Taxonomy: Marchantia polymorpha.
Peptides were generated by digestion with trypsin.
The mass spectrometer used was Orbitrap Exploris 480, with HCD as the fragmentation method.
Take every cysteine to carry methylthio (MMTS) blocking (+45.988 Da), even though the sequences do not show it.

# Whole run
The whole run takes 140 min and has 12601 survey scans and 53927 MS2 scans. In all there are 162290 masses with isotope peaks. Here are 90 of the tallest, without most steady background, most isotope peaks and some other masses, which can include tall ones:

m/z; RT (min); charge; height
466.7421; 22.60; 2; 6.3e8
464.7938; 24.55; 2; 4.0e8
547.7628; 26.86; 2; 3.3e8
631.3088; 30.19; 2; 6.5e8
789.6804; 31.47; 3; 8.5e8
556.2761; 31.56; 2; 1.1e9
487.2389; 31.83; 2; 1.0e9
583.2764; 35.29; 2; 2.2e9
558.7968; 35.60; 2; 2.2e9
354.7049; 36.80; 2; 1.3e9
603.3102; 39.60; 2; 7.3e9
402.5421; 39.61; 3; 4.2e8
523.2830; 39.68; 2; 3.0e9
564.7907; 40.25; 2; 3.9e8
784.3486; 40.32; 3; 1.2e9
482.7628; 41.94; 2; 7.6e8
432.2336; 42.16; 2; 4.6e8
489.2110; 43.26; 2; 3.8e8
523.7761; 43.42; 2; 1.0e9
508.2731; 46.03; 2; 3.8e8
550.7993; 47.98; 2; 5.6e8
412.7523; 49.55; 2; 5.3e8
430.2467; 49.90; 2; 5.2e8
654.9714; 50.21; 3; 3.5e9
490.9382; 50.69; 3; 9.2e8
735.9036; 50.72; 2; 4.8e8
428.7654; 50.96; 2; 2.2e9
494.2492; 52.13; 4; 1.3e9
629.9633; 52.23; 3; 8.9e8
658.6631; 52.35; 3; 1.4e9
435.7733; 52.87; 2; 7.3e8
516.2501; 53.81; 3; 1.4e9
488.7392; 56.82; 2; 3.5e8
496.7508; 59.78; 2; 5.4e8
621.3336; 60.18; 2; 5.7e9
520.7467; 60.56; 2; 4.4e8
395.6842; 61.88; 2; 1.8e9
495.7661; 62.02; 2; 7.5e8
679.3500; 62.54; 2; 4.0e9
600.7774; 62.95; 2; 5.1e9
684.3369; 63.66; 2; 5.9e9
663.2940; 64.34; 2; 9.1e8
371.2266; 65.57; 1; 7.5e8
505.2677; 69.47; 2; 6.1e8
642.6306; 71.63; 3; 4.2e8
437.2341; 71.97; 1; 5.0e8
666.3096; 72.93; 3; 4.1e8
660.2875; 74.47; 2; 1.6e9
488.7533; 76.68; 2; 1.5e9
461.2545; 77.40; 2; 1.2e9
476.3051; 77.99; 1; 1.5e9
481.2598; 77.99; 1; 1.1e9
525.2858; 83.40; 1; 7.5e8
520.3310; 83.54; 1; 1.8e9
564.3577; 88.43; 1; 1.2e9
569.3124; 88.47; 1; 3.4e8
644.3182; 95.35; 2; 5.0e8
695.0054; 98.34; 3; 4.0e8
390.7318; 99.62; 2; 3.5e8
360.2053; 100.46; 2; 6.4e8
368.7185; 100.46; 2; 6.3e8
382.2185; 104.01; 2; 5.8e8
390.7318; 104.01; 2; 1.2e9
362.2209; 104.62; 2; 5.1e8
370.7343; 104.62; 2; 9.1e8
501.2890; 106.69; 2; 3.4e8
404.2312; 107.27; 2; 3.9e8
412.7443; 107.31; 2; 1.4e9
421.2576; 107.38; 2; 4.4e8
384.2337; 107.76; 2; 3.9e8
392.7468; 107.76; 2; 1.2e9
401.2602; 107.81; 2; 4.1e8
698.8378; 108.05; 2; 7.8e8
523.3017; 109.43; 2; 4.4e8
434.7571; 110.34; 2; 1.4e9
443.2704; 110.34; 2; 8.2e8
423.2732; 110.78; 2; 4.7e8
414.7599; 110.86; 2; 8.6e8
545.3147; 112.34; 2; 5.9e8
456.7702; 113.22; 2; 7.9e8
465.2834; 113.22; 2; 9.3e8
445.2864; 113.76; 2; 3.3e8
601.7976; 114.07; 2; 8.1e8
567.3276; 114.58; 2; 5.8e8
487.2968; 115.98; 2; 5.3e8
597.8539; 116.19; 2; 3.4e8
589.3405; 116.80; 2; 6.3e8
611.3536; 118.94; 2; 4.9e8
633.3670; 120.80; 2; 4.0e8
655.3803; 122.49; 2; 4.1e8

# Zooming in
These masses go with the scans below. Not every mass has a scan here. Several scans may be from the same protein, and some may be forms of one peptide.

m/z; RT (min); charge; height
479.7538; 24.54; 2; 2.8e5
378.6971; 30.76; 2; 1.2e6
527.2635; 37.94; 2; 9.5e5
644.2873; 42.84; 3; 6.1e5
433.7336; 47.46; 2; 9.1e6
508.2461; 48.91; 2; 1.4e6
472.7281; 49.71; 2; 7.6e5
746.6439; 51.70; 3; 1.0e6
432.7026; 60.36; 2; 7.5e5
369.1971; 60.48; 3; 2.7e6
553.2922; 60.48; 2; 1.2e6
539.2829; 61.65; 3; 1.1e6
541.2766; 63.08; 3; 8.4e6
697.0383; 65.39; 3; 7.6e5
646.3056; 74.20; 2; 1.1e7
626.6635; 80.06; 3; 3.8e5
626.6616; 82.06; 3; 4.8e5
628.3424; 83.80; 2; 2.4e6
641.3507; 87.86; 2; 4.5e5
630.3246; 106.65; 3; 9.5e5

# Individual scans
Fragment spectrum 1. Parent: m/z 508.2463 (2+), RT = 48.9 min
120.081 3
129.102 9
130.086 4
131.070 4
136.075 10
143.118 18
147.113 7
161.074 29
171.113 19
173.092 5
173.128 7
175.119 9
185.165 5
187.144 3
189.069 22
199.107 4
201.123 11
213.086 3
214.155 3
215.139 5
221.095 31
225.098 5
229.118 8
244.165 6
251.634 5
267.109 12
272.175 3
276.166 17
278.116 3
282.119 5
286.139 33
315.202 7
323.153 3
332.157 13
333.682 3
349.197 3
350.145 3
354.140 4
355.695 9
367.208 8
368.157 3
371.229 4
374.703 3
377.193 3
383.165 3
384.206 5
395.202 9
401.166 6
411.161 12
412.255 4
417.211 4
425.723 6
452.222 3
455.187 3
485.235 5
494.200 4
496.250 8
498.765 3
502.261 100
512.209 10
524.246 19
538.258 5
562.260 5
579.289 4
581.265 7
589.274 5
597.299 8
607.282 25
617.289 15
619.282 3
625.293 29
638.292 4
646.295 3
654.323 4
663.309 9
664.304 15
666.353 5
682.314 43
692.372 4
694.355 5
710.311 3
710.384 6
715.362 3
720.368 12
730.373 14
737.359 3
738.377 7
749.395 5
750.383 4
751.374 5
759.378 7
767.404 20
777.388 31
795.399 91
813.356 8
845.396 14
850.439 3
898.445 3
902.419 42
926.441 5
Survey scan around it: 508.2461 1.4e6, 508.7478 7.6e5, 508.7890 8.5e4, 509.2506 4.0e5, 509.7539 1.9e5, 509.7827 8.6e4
Ion assignments: 221.095 y2 +MA; 278.116 y3 +G; 171.113 b2 +IG; 395.202 b4 +SH; 524.246 b5 +E; 625.293 b6 +T; 738.377 b7 +L; 795.399 b8 +G; 926.441 b9 +M; 377.193 b4-H2O; 607.282 b6-H2O; 720.368 b7-H2O; 777.388 b8-H2O; 143.118 a2; 367.208 a4; 496.250 a5; 597.299 a6; 710.384 a7; 767.404 a8; 898.445 a9; 282.119 internal-GSH; 350.145 internal-HET-H2O; 354.140 internal-SHE; 368.157 internal-HET; 411.161 internal-GSHE; 455.187 internal-SHET
Sequences that fit: {"IGSHETLGMA": "99%"}
From: Plant synaptotagmin (AXG93_4510s1180, A0A176WG74)

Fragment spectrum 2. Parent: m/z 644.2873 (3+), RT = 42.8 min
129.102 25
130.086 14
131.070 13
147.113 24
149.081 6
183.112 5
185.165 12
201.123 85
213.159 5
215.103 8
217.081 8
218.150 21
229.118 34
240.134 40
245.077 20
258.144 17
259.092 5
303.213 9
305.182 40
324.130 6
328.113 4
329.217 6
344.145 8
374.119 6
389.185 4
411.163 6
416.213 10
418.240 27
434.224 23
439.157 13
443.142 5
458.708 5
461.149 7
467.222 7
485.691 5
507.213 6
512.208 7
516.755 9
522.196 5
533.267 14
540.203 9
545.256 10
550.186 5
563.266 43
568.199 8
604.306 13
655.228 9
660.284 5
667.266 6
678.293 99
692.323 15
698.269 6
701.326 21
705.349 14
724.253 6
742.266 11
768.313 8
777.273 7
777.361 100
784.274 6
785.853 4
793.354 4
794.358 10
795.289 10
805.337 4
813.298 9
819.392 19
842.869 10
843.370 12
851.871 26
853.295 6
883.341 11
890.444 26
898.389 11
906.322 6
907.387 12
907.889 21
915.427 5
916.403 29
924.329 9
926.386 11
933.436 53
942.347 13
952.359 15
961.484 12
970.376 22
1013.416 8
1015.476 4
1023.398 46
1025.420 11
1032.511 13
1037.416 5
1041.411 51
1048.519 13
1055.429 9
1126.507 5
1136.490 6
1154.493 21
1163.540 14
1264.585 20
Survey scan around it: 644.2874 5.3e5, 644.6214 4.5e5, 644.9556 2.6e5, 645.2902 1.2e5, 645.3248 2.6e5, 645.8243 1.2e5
Ion assignments: 147.113 y1 +K; 218.150 y2 +A; 305.182 y3 +S; 434.224 y4 +E; 563.266 y5 +E; 678.293 y6 +D; 777.361 y7 +V; 389.185 y7++; 890.444 y8 +I; 961.484 y9 +A; 1048.519 y10 +S; 1163.540 y11 +D; 1264.585 y12 +T; 701.326 y13++ +H; 794.358 y15++ +GE; 851.871 y16++ +D; 229.118 b2 +VE; 344.145 b3 +D; 667.266 b6 +GEH; 768.313 b7 +T; 883.341 b8 +D; 970.376 b9 +S; 485.691 b9++; 1041.411 b10 +A; 1154.493 b11 +I; 129.102 y1-H2O; 130.086 y1-NH3; 416.213 y4-H2O; 545.256 y5-H2O; 660.284 y6-H2O; 692.323 y13-H2O++; 842.869 y16-H2O++; 907.387 y17-H2O++; 907.889 y17-NH3++; 952.359 b9-H2O; 1023.398 b10-H2O; 1136.490 b11-H2O; 201.123 a2; 1013.416 a10; 185.165 internal-IV-CO; 213.159 internal-IV; 215.103 internal-VD; 217.081 internal-TD; 245.077 internal-ED; 259.092 internal-EE; 324.130 internal-GEH; 374.119 internal-DEE; 439.157 internal-DGEH; 461.149 internal-DEES; 843.370 y16-H2O++ isotope
Sequences that fit: {"VEDGEHTDSAIVDEESAK": "99%"}
From: RING-type domain-containing protein (Mp_3g24630, A0AAF6B4E7)

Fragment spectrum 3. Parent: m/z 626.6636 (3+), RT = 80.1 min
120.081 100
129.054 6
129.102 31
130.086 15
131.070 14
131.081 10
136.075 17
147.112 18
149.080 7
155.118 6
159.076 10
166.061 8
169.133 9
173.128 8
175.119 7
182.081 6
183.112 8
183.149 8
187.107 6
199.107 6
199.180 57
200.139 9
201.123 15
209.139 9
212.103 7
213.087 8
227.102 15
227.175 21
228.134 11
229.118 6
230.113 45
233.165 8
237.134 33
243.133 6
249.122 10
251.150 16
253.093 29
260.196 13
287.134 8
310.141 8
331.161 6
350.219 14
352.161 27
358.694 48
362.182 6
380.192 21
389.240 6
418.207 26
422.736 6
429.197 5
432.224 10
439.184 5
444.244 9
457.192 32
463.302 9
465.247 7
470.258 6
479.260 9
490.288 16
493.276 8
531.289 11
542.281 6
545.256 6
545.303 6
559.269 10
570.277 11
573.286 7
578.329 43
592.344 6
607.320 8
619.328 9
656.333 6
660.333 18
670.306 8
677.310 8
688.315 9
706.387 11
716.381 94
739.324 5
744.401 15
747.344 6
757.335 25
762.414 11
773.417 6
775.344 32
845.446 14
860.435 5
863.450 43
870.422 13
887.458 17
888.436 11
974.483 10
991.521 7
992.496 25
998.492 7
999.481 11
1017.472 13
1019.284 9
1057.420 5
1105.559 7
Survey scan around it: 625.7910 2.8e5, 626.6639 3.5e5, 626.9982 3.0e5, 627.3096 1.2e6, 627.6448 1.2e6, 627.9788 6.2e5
Ion assignments: 182.081 y1 +Y; 418.207 y3 +HV; 531.289 y4 +L; 660.333 y5 +E; 773.417 y6 +L; 887.458 y7 +N; 227.175 b2 +LI; 463.302 b4 +VH; 578.329 b5 +D; 762.414 b7 +PS; 991.521 b9 +TQ; 1105.559 b10 +N; 998.492 y8-NH3; 744.401 b7-H2O; 845.446 b8-H2O; 974.483 b9-NH3; 199.180 a2; 350.219 internal-IVH; 352.161 internal-VHD; 362.182 internal-ELH-H2O; 380.192 internal-ELH; 465.247 internal-IVHD; 470.258 internal-NLEL; 479.260 internal-ELHV; 493.276 internal-LELH; 136.075 immonium Y
Sequences that fit: {"LIVHDPSTQNLELHVY": "99%"}
From: Plant synaptotagmin (AXG93_4510s1180, A0A176WG74)

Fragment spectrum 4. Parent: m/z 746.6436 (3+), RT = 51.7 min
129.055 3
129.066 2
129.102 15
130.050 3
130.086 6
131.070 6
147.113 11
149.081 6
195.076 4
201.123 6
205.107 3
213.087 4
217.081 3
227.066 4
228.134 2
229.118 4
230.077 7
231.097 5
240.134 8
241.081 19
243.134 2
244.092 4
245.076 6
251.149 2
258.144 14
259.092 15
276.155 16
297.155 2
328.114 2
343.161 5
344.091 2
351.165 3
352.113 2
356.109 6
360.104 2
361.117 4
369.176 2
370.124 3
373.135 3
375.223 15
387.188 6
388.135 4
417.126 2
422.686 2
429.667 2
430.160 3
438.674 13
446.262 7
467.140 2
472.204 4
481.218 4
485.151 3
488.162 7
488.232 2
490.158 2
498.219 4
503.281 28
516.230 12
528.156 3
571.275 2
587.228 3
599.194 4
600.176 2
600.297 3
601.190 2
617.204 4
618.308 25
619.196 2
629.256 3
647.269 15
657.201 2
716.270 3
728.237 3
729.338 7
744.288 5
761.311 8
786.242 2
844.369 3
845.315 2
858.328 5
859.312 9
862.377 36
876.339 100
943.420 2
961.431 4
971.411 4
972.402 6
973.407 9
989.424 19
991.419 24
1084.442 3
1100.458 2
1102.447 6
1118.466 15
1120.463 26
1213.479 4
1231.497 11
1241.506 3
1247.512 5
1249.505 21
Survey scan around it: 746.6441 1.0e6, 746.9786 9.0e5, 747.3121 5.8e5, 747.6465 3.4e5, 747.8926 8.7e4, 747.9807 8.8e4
Ion assignments: 147.113 y1 +K; 276.155 y2 +E; 375.223 y3 +V; 446.262 y4 +A; 503.281 y5 +G; 618.308 y6 +D; 862.377 y8 +DE; 991.419 y9 +E; 1120.463 y10 +E; 1249.505 y11 +E; 258.144 b2 +KE; 387.188 b3 +E; 516.230 b4 +E; 647.269 b5 +M; 761.311 b6 +N; 876.339 b7 +D; 438.674 b7++; 989.424 b8 +I; 1118.466 b9 +E; 1247.512 b10 +E; 129.102 y1-H2O; 130.086 y1-NH3; 600.297 y6-H2O; 729.338 y7-H2O; 844.369 y8-H2O; 422.686 y8-H2O++; 973.407 y9-H2O; 1102.447 y10-H2O; 1231.497 y11-H2O; 240.134 b2-H2O; 369.176 b3-H2O; 498.219 b4-H2O; 629.256 b5-H2O; 744.288 b6-NH3; 858.328 b7-H2O; 859.312 b7-NH3; 429.667 b7-H2O++; 430.160 b7-NH3++; 971.411 b8-H2O; 972.402 b8-NH3; 1100.458 b9-H2O; 488.232 a4; 961.431 a8; 129.066 internal-GA; 201.123 internal-DI-CO; 217.081 internal-ED-CO; 227.066 internal-ED-H2O; 228.134 internal-GAV; 229.118 internal-DI; 230.077 internal-ND; 231.097 internal-EE-CO; 241.081 internal-EE-H2O; 243.134 internal-IE; 244.092 internal-DGA; 245.076 internal-ED; 259.092 internal-EE; 343.161 internal-NDI; 360.104 internal-DED; 361.117 internal-MND; 370.124 internal-EEE-H2O; 373.135 internal-EDGA; 388.135 internal-EEE; 417.126 internal-DEDG; 472.204 internal-NDIE; 490.158 internal-EMND
Sequences that fit: {"KEEEMNDIEEEDEDGAVEK": "99%"}
From: Plant synaptotagmin (AXG93_4510s1180, A0A176WG74)

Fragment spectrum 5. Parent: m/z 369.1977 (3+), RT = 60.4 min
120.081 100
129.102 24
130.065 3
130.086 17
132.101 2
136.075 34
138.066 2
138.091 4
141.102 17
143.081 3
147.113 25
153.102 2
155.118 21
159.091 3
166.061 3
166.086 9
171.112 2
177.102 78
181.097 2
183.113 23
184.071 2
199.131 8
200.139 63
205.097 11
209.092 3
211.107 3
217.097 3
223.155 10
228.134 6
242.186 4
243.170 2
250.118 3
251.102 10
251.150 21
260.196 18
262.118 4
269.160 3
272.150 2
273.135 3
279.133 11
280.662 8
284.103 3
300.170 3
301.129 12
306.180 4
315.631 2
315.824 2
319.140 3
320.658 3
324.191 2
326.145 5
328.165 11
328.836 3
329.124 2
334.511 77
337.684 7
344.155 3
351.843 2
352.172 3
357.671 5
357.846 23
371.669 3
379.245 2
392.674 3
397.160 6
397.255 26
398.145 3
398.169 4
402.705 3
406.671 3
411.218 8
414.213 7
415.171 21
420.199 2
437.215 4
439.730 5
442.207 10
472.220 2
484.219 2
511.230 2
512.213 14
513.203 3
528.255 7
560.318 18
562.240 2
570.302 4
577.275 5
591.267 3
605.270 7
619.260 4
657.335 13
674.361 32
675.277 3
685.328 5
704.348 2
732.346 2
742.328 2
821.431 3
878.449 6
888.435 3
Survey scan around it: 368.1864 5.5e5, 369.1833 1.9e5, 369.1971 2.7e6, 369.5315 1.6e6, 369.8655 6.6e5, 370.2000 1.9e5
Ion assignments: 147.113 y1 +K; 260.196 y2 +L; 397.255 y3 +H; 199.131 y3++; 560.318 y4 +Y; 280.662 y4++; 674.361 y5 +N; 337.684 y5++; 821.431 y6 +F; 411.218 y6++; 878.449 y7 +G; 439.730 y7++; 228.134 b2 +NL; 129.102 y1-H2O; 130.086 y1-NH3; 242.186 y2-H2O; 243.170 y2-NH3; 379.245 y3-H2O; 272.150 y4-NH3++; 657.335 y5-NH3; 402.705 y6-NH3++; 211.107 b2-NH3; 414.213 b4-H2O; 528.255 b5-H2O; 200.139 a2; 171.112 internal-LG; 177.102 internal-GF-CO; 205.097 internal-GF; 223.155 internal-HL-CO; 251.150 internal-HL; 262.118 internal-FN; 273.135 internal-YH-CO; 301.129 internal-YH; 319.140 internal-GFN; 415.171 internal-NYH; 562.240 internal-FNYH; 120.081 immonium F; 136.075 immonium Y
Sequences that fit: {"NLGFNYHLK": "99%"}
From: Plant synaptotagmin (AXG93_4510s1180, A0A176WG74)

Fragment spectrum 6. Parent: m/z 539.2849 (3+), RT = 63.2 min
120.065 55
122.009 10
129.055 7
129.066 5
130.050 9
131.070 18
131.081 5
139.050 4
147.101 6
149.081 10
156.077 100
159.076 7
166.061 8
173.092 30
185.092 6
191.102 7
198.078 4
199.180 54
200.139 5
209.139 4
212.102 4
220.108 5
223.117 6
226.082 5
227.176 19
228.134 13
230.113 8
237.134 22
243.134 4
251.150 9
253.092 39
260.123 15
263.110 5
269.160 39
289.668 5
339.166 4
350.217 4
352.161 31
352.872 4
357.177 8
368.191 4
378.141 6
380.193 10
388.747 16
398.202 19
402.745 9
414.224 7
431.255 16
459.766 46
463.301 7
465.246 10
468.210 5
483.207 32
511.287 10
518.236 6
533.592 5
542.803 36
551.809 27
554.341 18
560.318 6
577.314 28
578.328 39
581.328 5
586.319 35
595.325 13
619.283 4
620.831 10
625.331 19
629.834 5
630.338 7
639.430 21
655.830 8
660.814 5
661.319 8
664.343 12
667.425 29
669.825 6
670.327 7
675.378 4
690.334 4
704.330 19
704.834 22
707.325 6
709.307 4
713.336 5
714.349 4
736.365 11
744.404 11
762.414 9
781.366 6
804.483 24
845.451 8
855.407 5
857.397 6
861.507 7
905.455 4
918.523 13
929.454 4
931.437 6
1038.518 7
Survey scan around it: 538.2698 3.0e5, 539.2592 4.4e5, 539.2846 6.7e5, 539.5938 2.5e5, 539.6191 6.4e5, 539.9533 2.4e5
Against scan 3, the neutral mass is about 262.14 Da lighter. Recurring here: that scan's b2, b4, b5 and b7. Shifted by that mass: scan 3's y3 to 156.077 (y1 here), y4 to 269.160 (y2 here), y5 to 398.202 (y3 here), y6 to 511.287 (y4 here), y7 to 625.331 (y5 here).
Ion assignments: 156.077 y1 +H; 269.160 y2 +L; 398.202 y3 +E; 511.287 y4 +L; 625.331 y5 +N; 1038.518 y9; 227.176 b2 +LI; 463.301 b4 +VH; 578.328 b5 +D; 289.668 b5++; 675.378 b6 +P; 762.414 b7 +S; 251.150 y2-H2O; 380.193 y3-H2O; 736.365 y6-NH3; 368.191 y6-H2O++; 560.318 b5-H2O; 744.404 b7-H2O; 845.451 b8-H2O; 199.180 a2; 339.166 internal-NLE-H2O; 350.217 internal-IVH; 352.161 internal-VHD; 357.177 internal-NLE; 465.246 internal-IVHD
Sequences that fit: {"LIVHDPSTQNLELH": "99%"}
From: Plant synaptotagmin (AXG93_4510s1180, A0A176WG74)

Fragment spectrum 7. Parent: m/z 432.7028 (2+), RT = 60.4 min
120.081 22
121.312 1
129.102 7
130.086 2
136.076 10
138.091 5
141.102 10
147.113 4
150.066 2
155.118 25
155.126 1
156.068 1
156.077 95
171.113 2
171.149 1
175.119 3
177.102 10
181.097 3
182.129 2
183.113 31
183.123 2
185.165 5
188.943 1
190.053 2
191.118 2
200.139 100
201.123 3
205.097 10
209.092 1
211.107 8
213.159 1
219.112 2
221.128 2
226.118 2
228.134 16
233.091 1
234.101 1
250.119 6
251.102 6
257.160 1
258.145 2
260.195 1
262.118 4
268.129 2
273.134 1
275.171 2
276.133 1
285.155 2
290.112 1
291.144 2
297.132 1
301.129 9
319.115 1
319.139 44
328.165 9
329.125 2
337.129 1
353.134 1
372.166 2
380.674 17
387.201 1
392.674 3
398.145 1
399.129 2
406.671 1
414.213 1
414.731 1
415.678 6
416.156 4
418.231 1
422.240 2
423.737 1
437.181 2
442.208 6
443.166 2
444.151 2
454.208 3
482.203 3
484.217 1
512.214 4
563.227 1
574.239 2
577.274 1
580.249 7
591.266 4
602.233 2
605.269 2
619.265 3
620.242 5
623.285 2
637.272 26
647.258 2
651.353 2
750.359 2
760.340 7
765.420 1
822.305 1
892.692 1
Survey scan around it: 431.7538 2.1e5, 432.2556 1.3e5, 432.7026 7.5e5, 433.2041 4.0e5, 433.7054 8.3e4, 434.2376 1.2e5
Against scan 5, the neutral mass is about 241.18 Da lighter. Recurring here: that scan's b2. Shifted by that mass: scan 5's y3 to 156.077 (y1 here), y4 to 319.139 (y2 here), y6 to 580.249 (y4 here), y7 to 637.272 (y5 here).
Ion assignments: 156.077 y1 +H; 319.139 y2 +Y; 580.249 y4 +FN; 637.272 y5 +G; 750.359 y6 +L; 228.134 b2 +NL; 285.155 b3 +G; 301.129 y2-H2O; 416.156 y3-NH3; 563.227 y4-NH3; 620.242 y5-NH3; 211.107 b2-NH3; 268.129 b3-NH3; 414.213 b4-H2O; 200.139 a2; 257.160 a3; 171.113 internal-LG; 177.102 internal-GF-CO; 205.097 internal-GF; 262.118 internal-FN; 482.203 internal-GFNY; 120.081 immonium F; 136.076 immonium Y
Sequences that fit: {"NLGFNYH": "95%"}
From: Plant synaptotagmin (AXG93_4510s1180, A0A176WG74)

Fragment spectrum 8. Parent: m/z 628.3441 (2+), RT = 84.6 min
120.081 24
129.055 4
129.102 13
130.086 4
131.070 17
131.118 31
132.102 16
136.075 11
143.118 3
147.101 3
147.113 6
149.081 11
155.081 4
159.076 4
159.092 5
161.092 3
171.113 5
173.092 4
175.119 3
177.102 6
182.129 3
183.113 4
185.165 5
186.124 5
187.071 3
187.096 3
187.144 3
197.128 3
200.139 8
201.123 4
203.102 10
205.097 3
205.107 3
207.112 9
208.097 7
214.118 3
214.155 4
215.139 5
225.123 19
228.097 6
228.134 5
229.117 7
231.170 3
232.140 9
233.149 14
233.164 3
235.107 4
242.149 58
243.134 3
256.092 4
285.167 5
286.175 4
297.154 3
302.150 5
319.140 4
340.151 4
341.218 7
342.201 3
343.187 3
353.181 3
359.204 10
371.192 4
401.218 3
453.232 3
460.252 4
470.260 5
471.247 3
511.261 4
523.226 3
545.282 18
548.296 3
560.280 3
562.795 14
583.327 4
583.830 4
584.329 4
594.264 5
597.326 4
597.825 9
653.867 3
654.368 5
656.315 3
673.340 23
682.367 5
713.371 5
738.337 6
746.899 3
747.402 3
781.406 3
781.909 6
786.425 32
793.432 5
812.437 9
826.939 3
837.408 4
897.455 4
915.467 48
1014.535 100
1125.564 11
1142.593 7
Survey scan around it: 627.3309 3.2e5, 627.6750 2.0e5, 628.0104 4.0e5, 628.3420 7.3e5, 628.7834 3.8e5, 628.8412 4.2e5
Ion assignments: 203.102 y2 +PS; 359.204 y3 +R; 545.282 y4 +W; 673.340 y5 +Q; 786.425 y6 +L; 915.467 y7 +E; 1014.535 y8 +V; 1142.593 y9 +Q; 242.149 b2 +IQ; 341.218 b3 +V; 470.260 b4 +E; 656.315 y5-NH3; 897.455 y7-H2O; 1125.564 y9-NH3; 562.795 y9-H2O++; 225.123 b2-NH3; 453.232 b4-NH3; 214.155 a2; 200.139 internal-QV-CO; 201.123 internal-VE-CO; 215.139 internal-EL-CO; 228.134 internal-QV; 229.117 internal-VE; 243.134 internal-EL; 342.201 internal-VEL; 343.187 internal-WR; 353.181 internal-ELQ-H2O; 371.192 internal-ELQ; 471.247 internal-QWR; 584.329 internal-LQWR; 159.092 immonium W
Sequences that fit: {"IQVELQWRPS": "99%"}
From: Plant synaptotagmin (AXG93_4510s1180, A0A176WG74)

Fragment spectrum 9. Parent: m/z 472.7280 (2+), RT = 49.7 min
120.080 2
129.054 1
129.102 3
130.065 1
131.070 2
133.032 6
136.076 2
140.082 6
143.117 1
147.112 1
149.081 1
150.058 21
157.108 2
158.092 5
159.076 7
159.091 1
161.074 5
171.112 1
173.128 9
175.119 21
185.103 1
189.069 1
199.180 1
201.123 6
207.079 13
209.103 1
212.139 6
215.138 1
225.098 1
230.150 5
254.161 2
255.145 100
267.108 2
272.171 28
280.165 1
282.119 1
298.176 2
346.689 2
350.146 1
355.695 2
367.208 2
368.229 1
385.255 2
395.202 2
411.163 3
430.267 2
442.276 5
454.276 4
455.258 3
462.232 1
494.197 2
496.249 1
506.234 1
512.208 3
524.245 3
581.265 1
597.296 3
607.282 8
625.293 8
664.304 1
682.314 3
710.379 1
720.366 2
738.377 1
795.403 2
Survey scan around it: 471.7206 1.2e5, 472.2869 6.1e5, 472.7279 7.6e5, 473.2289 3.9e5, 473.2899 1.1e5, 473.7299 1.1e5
Compared with scan 1, the neutral mass is about 71.04 Da lighter. Recurring here: that scan's b2, b4, b5, b6, b7 and b8. Shifted by that mass: scan 1's y2 to 150.058 (y1 here), y3 to 207.079 (y2 here).
Ion assignments: 150.058 y1 +M; 207.079 y2 +G; 171.112 b2 +IG; 395.202 b4 +SH; 524.245 b5 +E; 625.293 b6 +T; 738.377 b7 +L; 795.403 b8 +G; 189.069 y2-H2O; 506.234 b5-H2O; 607.282 b6-H2O; 720.366 b7-H2O; 143.117 a2; 230.150 a3; 367.208 a4; 496.249 a5; 597.296 a6; 710.379 a7; 282.119 internal-GSH; 411.163 internal-GSHE
Sequences that fit: {"IGSHETLGM": "99%"}
From: Plant synaptotagmin (AXG93_4510s1180, A0A176WG74)

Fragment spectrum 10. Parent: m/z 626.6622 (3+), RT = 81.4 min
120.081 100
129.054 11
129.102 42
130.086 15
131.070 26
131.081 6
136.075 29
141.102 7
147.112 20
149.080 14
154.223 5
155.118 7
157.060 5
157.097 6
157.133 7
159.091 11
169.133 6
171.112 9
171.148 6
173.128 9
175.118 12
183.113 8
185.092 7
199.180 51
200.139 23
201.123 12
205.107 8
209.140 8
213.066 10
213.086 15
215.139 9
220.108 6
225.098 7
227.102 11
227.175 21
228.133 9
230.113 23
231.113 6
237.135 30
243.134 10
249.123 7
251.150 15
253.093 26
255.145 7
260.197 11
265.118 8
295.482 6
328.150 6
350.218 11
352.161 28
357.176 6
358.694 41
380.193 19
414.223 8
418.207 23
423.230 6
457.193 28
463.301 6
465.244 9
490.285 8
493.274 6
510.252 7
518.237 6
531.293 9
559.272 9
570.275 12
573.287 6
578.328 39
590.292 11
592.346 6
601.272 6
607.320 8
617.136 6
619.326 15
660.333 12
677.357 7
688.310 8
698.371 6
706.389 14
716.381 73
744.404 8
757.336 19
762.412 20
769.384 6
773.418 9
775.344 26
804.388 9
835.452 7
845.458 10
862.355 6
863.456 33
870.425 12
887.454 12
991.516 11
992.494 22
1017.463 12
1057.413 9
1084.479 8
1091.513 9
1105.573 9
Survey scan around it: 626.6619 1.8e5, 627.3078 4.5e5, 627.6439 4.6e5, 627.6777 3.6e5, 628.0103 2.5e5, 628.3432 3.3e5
The same precursor as scan 3. Shared peaks include scan 3's b5, b7, b9, y3, y4, y5, y6 and y7.
Ion assignments: 418.207 y3 +HVY; 531.293 y4 +L; 660.333 y5 +E; 773.418 y6 +L; 887.454 y7 +N; 227.175 b2 +LI; 463.301 b4 +VH; 578.328 b5 +D; 762.412 b7 +PS; 863.456 b8 +T; 991.516 b9 +Q; 870.425 y7-NH3; 744.404 b7-H2O; 845.458 b8-H2O; 423.230 b8-H2O++; 199.180 a2; 350.218 internal-IVH; 352.161 internal-VHD; 357.176 internal-NLE; 380.193 internal-ELH; 465.244 internal-IVHD; 493.274 internal-LELH; 136.075 immonium Y
Sequences that fit: {"LIVHDPSTQNLELHVY": "99%"}
From: Plant synaptotagmin (AXG93_4510s1180, A0A176WG74)

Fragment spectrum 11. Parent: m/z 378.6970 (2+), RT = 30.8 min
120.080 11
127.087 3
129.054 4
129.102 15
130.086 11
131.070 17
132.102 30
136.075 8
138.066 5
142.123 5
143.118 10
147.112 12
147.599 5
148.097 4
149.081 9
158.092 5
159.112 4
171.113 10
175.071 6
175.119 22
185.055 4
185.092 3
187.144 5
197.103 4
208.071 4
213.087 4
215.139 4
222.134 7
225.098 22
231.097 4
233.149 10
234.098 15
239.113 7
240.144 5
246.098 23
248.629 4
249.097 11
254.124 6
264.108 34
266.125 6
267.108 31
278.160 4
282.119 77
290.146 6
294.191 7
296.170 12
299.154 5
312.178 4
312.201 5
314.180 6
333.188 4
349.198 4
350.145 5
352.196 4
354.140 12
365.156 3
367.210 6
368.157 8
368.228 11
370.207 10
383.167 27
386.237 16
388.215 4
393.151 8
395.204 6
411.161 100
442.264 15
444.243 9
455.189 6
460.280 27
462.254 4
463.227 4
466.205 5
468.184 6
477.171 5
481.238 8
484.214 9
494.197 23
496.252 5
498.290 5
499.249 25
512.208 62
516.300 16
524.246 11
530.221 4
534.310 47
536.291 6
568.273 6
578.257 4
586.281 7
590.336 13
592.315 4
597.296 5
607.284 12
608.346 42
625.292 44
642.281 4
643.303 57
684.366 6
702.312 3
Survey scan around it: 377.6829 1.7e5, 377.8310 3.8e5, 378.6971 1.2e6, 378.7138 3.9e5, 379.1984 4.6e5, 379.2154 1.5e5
Against scan 9, this peptide measures about 188.06 Da lighter. Recurring here: that scan's b2, b4, b5 and b6.
Ion assignments: 132.102 y1 +L; 233.149 y2 +T; 499.249 y4 +HE; 586.281 y5 +S; 643.303 y6 +G; 171.113 b2 +IG; 395.204 b4 +SH; 524.246 b5 +E; 625.292 b6 +T; 215.139 y2-H2O; 481.238 y4-H2O; 568.273 y5-H2O; 607.284 b6-H2O; 143.118 a2; 367.210 a4; 496.252 a5; 597.296 a6
Sequences that fit: {"IGSHETL": "99%"}
From: Plant synaptotagmin (AXG93_4510s1180, A0A176WG74)

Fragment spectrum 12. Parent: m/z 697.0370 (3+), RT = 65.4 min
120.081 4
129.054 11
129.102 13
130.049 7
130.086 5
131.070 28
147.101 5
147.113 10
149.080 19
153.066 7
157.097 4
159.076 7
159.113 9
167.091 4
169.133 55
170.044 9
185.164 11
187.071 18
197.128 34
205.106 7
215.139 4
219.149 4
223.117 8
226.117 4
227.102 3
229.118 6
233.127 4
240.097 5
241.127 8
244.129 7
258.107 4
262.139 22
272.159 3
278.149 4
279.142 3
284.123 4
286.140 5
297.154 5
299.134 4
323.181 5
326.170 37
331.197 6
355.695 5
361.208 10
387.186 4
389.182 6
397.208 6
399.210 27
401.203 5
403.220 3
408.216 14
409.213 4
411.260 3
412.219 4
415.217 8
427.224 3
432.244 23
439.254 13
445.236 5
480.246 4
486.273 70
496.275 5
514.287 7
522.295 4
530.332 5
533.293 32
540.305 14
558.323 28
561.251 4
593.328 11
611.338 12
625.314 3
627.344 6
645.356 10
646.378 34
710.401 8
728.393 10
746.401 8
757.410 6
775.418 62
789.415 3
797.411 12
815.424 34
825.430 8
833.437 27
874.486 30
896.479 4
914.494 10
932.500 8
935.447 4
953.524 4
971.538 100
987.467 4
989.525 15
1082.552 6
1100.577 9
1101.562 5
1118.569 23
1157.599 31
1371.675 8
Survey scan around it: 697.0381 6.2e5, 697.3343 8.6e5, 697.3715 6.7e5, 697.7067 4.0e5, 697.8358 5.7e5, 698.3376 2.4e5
Ion assignments: 147.113 y1 +K; 262.139 y2 +D; 361.208 y3 +V; 432.244 y4 +A; 533.293 y5 +T; 646.378 y6 +I; 775.418 y7 +E; 874.486 y8 +V; 971.538 y9 +P; 486.273 y9++; 1100.577 y10 +E; 1157.599 y11 +G; 445.236 b4; 558.323 b5 +I; 645.356 b6 +S; 323.181 b6++; 746.401 b7 +T; 833.437 b8 +S; 932.500 b9 +V; 989.525 b10 +G; 1118.569 b11 +E; 914.494 b18++; 129.102 y1-H2O; 130.086 y1-NH3; 244.129 y2-H2O; 415.217 y4-NH3; 757.410 y7-H2O; 953.524 y9-H2O; 226.117 b2-NH3; 427.224 b4-H2O; 627.344 b6-H2O; 728.393 b7-H2O; 815.424 b8-H2O; 408.216 b8-H2O++; 530.332 a5; 157.097 internal-VG; 159.076 internal-GE-CO; 169.133 internal-PV-CO; 187.071 internal-GE; 197.128 internal-PV; 215.139 internal-TI; 227.102 internal-EP; 229.118 internal-VE; 272.159 internal-TAV; 284.123 internal-GEP; 286.140 internal-VGE; 326.170 internal-EPV; 387.186 internal-TAVD; 403.220 internal-TTIS; 439.254 internal-PVEI; 540.305 internal-PVEIT; 611.338 internal-PVEITA
Sequences that fit: {"KNTTISTSVGEPVEITAVDK": "99%"}
From: RING-type domain-containing protein (Mp_3g24630, A0AAF6B4E7)

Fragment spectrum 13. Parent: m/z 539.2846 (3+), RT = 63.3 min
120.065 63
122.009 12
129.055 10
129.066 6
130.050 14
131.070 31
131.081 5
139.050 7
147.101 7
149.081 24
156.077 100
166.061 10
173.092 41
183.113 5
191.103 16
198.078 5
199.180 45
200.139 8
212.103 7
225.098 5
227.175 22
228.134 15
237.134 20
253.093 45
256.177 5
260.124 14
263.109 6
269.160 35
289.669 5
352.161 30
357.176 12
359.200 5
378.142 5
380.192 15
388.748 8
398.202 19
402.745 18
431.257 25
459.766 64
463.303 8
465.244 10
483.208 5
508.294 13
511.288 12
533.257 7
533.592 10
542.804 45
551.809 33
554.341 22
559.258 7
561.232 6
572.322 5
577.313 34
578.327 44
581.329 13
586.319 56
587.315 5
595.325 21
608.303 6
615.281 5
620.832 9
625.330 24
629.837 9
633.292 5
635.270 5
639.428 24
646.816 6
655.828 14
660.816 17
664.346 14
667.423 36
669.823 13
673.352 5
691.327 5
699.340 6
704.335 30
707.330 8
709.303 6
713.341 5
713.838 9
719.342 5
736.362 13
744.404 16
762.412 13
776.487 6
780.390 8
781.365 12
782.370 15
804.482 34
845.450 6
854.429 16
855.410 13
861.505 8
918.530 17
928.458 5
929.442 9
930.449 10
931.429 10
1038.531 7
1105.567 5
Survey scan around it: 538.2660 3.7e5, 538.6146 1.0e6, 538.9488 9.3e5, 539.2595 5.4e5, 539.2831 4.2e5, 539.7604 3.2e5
Same precursor as scan 6 and at about the same time. Shared peaks include scan 6's b5++, b7, y1, y2, y3, y4, y5 and y9.
Ion assignments: 156.077 y1 +H; 269.160 y2 +L; 398.202 y3 +E; 511.288 y4 +L; 625.330 y5 +N; 854.429 y7 +TQ; 1038.531 y9 +PS; 227.175 b2 +LI; 463.303 b4 +VH; 578.327 b5 +D; 289.669 b5++; 762.412 b7 +PS; 1105.567 b10 +TQN; 380.192 y3-H2O; 608.303 y5-NH3; 736.362 y6-NH3; 744.404 b7-H2O; 845.450 b8-H2O; 199.180 a2; 352.161 internal-VHD; 357.176 internal-NLE; 465.244 internal-IVHD
Sequences that fit: {"LIVHDPSTQNLELH": "99%"}
From: Plant synaptotagmin (AXG93_4510s1180, A0A176WG74)

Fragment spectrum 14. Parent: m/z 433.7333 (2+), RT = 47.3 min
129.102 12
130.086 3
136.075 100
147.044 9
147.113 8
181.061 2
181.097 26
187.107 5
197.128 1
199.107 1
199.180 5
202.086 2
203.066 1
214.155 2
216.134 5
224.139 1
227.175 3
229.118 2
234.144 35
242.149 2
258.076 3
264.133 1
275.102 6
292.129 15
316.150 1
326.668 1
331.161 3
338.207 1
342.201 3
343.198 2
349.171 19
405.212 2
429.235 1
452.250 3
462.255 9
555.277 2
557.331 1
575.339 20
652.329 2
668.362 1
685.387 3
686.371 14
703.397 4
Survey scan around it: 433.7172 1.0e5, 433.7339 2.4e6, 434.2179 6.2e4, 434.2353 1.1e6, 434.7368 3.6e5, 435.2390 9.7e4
Ion assignments: 147.113 y1 +K; 234.144 y2 +S; 349.171 y3 +D; 462.255 y4 +I; 575.339 y5 +L; 703.397 y6 +Q; 292.129 b2 +YQ; 405.212 b3 +L; 129.102 y1-H2O; 130.086 y1-NH3; 216.134 y2-H2O; 331.161 y3-H2O; 557.331 y5-H2O; 685.387 y6-H2O; 686.371 y6-NH3; 343.198 y6-H2O++; 275.102 b2-NH3; 264.133 a2; 199.180 internal-LI-CO; 203.066 internal-DS; 214.155 internal-QL-CO; 227.175 internal-LI; 229.118 internal-ID; 242.149 internal-QL; 316.150 internal-IDS; 342.201 internal-LID; 429.235 internal-LIDS; 136.075 immonium Y
Sequences that fit: {"YQLIDSK": "95%"}
From: Plant synaptotagmin (AXG93_4510s1180, A0A176WG74)

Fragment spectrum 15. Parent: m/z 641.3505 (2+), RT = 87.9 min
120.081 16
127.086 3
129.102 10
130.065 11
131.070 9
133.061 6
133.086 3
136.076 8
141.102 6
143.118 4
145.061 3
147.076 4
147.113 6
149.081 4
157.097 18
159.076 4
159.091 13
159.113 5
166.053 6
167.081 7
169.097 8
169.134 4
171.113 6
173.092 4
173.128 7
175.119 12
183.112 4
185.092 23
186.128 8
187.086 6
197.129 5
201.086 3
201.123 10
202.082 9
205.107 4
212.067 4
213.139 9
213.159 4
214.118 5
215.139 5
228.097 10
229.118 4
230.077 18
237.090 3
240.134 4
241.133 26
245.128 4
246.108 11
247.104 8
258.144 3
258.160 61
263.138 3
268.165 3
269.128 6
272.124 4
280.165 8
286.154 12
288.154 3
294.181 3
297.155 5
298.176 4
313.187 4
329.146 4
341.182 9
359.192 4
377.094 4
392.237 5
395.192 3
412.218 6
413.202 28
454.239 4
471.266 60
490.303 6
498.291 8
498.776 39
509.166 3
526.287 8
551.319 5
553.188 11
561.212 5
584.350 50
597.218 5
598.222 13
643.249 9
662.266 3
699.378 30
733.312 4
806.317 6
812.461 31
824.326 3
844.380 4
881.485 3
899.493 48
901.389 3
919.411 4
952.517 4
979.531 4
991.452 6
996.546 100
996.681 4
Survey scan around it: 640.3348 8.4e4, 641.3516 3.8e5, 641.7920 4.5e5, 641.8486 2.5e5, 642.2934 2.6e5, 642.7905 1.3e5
Ion assignments: 175.119 y1 +R; 471.266 y4 +PAQ; 584.350 y5 +I; 699.378 y6 +D; 812.461 y7 +L; 899.493 y8 +S; 996.546 y9 +P; 498.776 y9++; 286.154 b2 +WV; 979.531 b9; 454.239 y4-NH3; 881.485 y8-H2O; 258.160 a2; 141.102 internal-PA-CO; 157.097 internal-PS-CO; 167.081 internal-PS-H2O; 169.097 internal-PA; 169.134 internal-VP-CO; 173.128 internal-SL-CO; 183.112 internal-SL-H2O; 185.092 internal-PS; 197.129 internal-VP; 201.123 internal-SL; 229.118 internal-LD; 280.165 internal-PSL-H2O; 297.155 internal-PAQ; 298.176 internal-PSL; 413.202 internal-PSLD; 526.287 internal-PSLDI; 159.091 immonium W
Sequences that fit: {"WVPSLDIPAQR": "99%"}
From: RING-type domain-containing protein (Mp_3g24630, A0AAF6B4E7)

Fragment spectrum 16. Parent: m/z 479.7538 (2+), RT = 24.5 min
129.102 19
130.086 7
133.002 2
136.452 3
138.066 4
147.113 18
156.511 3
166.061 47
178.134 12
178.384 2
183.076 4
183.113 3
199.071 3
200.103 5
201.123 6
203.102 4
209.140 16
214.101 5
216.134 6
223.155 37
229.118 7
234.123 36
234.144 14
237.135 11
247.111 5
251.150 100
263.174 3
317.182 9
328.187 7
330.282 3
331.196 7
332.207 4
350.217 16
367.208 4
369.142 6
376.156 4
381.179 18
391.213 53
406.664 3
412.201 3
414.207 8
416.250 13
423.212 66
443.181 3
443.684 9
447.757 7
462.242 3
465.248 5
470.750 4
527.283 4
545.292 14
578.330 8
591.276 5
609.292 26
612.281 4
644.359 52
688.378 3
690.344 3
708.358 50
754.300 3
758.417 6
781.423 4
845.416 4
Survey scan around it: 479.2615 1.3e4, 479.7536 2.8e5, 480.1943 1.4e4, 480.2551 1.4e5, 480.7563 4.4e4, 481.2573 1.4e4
Ion assignments: 147.113 y1 +K; 234.144 y2 +S; 381.179 y3 +M[Oxidation]; 609.292 y5 +EV; 708.358 y6 +V; 845.416 y7 +H; 423.212 y7++; 251.150 b2 +LH; 350.217 b3 +V; 578.330 b5 +EV; 129.102 y1-H2O; 130.086 y1-NH3; 216.134 y2-H2O; 317.182 y3-CH4SO; 416.250 y4-CH4SO; 462.242 y4-H2O; 545.292 y5-CH4SO; 591.276 y5-H2O; 644.359 y6-CH4SO; 690.344 y6-H2O; 781.423 y7-CH4SO; 391.213 y7-CH4SO++; 414.207 y7-H2O++; 332.207 b3-H2O; 223.155 a2; 447.757 parent-CH4SO++; 470.750 parent-H2O++; 201.123 internal-VE-CO; 209.140 internal-HV-CO; 229.118 internal-VE; 237.135 internal-HV; 247.111 internal-VM[Oxidation]; 328.187 internal-VEV; 376.156 internal-EVM[Oxidation]; 465.248 internal-HVEV
Sequences that fit: {"LHVEVM[Oxidation]SK": "99%"}
From: Plant synaptotagmin (AXG93_4510s1180, A0A176WG74)

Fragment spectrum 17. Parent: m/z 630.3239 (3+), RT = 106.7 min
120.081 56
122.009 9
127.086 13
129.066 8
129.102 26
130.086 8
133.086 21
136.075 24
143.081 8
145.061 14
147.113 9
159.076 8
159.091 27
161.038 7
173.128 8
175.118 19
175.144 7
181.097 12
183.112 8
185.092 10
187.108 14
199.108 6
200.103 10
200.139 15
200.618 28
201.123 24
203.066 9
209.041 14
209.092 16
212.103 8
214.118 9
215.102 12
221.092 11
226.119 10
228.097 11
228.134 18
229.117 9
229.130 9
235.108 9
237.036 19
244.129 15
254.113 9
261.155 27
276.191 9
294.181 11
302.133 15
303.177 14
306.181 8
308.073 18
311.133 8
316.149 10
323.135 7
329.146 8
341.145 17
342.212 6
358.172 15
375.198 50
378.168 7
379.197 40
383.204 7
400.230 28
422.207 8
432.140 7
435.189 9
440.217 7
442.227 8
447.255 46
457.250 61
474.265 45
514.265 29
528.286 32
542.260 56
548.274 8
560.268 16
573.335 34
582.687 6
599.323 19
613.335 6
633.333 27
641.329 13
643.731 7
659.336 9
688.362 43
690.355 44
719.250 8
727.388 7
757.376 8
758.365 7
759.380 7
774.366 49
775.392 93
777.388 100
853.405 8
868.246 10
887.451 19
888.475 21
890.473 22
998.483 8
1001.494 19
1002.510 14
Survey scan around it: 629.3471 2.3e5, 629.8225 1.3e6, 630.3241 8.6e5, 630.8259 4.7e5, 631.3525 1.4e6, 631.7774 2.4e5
Ion assignments: 147.113 y1 +K; 261.155 y2 +N; 375.198 y3 +N; 474.265 y4 +V; 573.335 y5 +V; 688.362 y6 +D; 775.392 y7 +S; 888.475 y8 +L; 560.268 b5; 659.336 b6 +V; 774.366 b7 +D; 887.451 b8 +I; 1001.494 b9 +N; 129.102 y1-H2O; 130.086 y1-NH3; 244.129 y2-NH3; 358.172 y3-NH3; 757.376 y7-H2O; 758.365 y7-NH3; 209.092 b2-H2O; 379.197 b4-H2O; 542.260 b5-H2O; 641.329 b6-H2O; 199.108 a2; 302.133 internal-SDV; 316.149 internal-LSD; 378.168 internal-YVD; 435.189 internal-GYVD; 442.227 internal-VDIN; 136.075 immonium Y
Sequences that fit: {"EPLGYVDINLSDVVNNK": "99%"}
From: Plant synaptotagmin (AXG93_4510s1180, A0A176WG74)

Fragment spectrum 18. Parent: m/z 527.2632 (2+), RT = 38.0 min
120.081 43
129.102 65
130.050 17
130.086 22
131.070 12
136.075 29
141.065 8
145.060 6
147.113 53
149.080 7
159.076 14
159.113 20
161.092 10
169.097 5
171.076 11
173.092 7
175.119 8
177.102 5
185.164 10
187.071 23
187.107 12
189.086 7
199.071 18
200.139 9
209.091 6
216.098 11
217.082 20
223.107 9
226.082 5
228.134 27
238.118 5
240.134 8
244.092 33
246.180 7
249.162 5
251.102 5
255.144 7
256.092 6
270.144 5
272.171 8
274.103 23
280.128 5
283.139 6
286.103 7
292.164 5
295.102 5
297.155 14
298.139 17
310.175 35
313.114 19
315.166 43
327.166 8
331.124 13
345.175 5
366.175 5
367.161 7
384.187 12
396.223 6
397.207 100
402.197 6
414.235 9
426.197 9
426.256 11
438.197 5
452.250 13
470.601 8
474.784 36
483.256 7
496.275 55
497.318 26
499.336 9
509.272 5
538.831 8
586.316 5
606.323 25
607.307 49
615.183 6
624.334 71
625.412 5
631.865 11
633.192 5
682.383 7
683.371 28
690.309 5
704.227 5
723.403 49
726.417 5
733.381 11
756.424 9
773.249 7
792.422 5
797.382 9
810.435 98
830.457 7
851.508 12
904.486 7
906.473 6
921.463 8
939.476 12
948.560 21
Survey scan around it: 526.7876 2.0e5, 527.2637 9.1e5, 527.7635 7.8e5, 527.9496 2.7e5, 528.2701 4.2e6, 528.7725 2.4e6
Ion assignments: 147.113 y1 +K; 310.175 y2 +Y; 397.207 y3 +S; 496.275 y4 +V; 624.334 y5 +Q; 723.403 y6 +V; 810.435 y7 +S; 939.476 y8 +E; 244.092 b3 +GGE; 331.124 b4 +S; 129.102 y1-H2O; 130.086 y1-NH3; 292.164 y2-H2O; 606.323 y5-H2O; 607.307 y5-NH3; 792.422 y7-H2O; 921.463 y8-H2O; 226.082 b3-H2O; 313.114 b4-H2O; 216.098 a3; 159.076 internal-GE-CO; 159.113 internal-SV-CO; 169.097 internal-SV-H2O; 187.071 internal-GE; 187.107 internal-SV; 189.086 internal-ES-CO; 199.071 internal-ES-H2O; 200.139 internal-VQ-CO; 217.082 internal-ES; 223.107 internal-SY-CO; 228.134 internal-VQ; 251.102 internal-SY; 256.092 internal-GES-H2O; 274.103 internal-GES; 297.155 internal-SVQ-H2O; 315.166 internal-SVQ; 414.235 internal-SVQV; 136.075 immonium Y
Sequences that fit: {"GGESVQVSYK": "99%"}
From: RING-type domain-containing protein (Mp_3g24630, A0AAF6B4E7)

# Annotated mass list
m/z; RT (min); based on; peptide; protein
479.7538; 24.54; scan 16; LHVEVM[Oxidation]SK; Plant synaptotagmin (A0A176WG74)
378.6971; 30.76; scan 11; IGSHETL; Plant synaptotagmin (A0A176WG74)
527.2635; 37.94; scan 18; GGESVQVSYK; RING-type domain-containing protein (A0AAF6B4E7)
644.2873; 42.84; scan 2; VEDGEHTDSAIVDEESAK; RING-type domain-containing protein (A0AAF6B4E7)
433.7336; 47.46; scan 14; YQLIDSK; Plant synaptotagmin (A0A176WG74)
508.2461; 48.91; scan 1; IGSHETLGMA; Plant synaptotagmin (A0A176WG74)
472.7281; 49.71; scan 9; IGSHETLGM; Plant synaptotagmin (A0A176WG74)
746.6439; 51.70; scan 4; KEEEMNDIEEEDEDGAVEK; Plant synaptotagmin (A0A176WG74)
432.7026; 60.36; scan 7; NLGFNYH; Plant synaptotagmin (A0A176WG74)
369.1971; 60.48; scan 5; NLGFNYHLK; Plant synaptotagmin (A0A176WG74)
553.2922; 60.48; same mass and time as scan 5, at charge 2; NLGFNYHLK; Plant synaptotagmin (A0A176WG74)
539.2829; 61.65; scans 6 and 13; LIVHDPSTQNLELH; Plant synaptotagmin (A0A176WG74)
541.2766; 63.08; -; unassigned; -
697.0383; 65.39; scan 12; KNTTISTSVGEPVEITAVDK; RING-type domain-containing protein (A0AAF6B4E7)
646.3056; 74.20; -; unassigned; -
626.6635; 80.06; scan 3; LIVHDPSTQNLELHVY; Plant synaptotagmin (A0A176WG74)
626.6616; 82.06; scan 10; LIVHDPSTQNLELHVY; Plant synaptotagmin (A0A176WG74)
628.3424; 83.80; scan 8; IQVELQWRPS; Plant synaptotagmin (A0A176WG74)
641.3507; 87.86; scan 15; WVPSLDIPAQR; RING-type domain-containing protein (A0AAF6B4E7)
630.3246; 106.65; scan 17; EPLGYVDINLSDVVNNK; Plant synaptotagmin (A0A176WG74)

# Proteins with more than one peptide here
- Scans 1, 3, 4, 5, 6, 7, 8, 9, 10, 11, 13, 14, 16 and 17: 12 peptides of Plant synaptotagmin (AXG93_4510s1180, A0A176WG74). These scans cover residues 316-331, 336-345, 392-410, 481-497, 512-528, 534-540 and 544-553 of its 553 residues.
- Scans 2, 12, 15 and 18: 4 peptides of RING-type domain-containing protein (Mp_3g24630, A0AAF6B4E7). These scans cover residues 615-625, 656-675, 925-942 and 989-998 of its 1014 residues.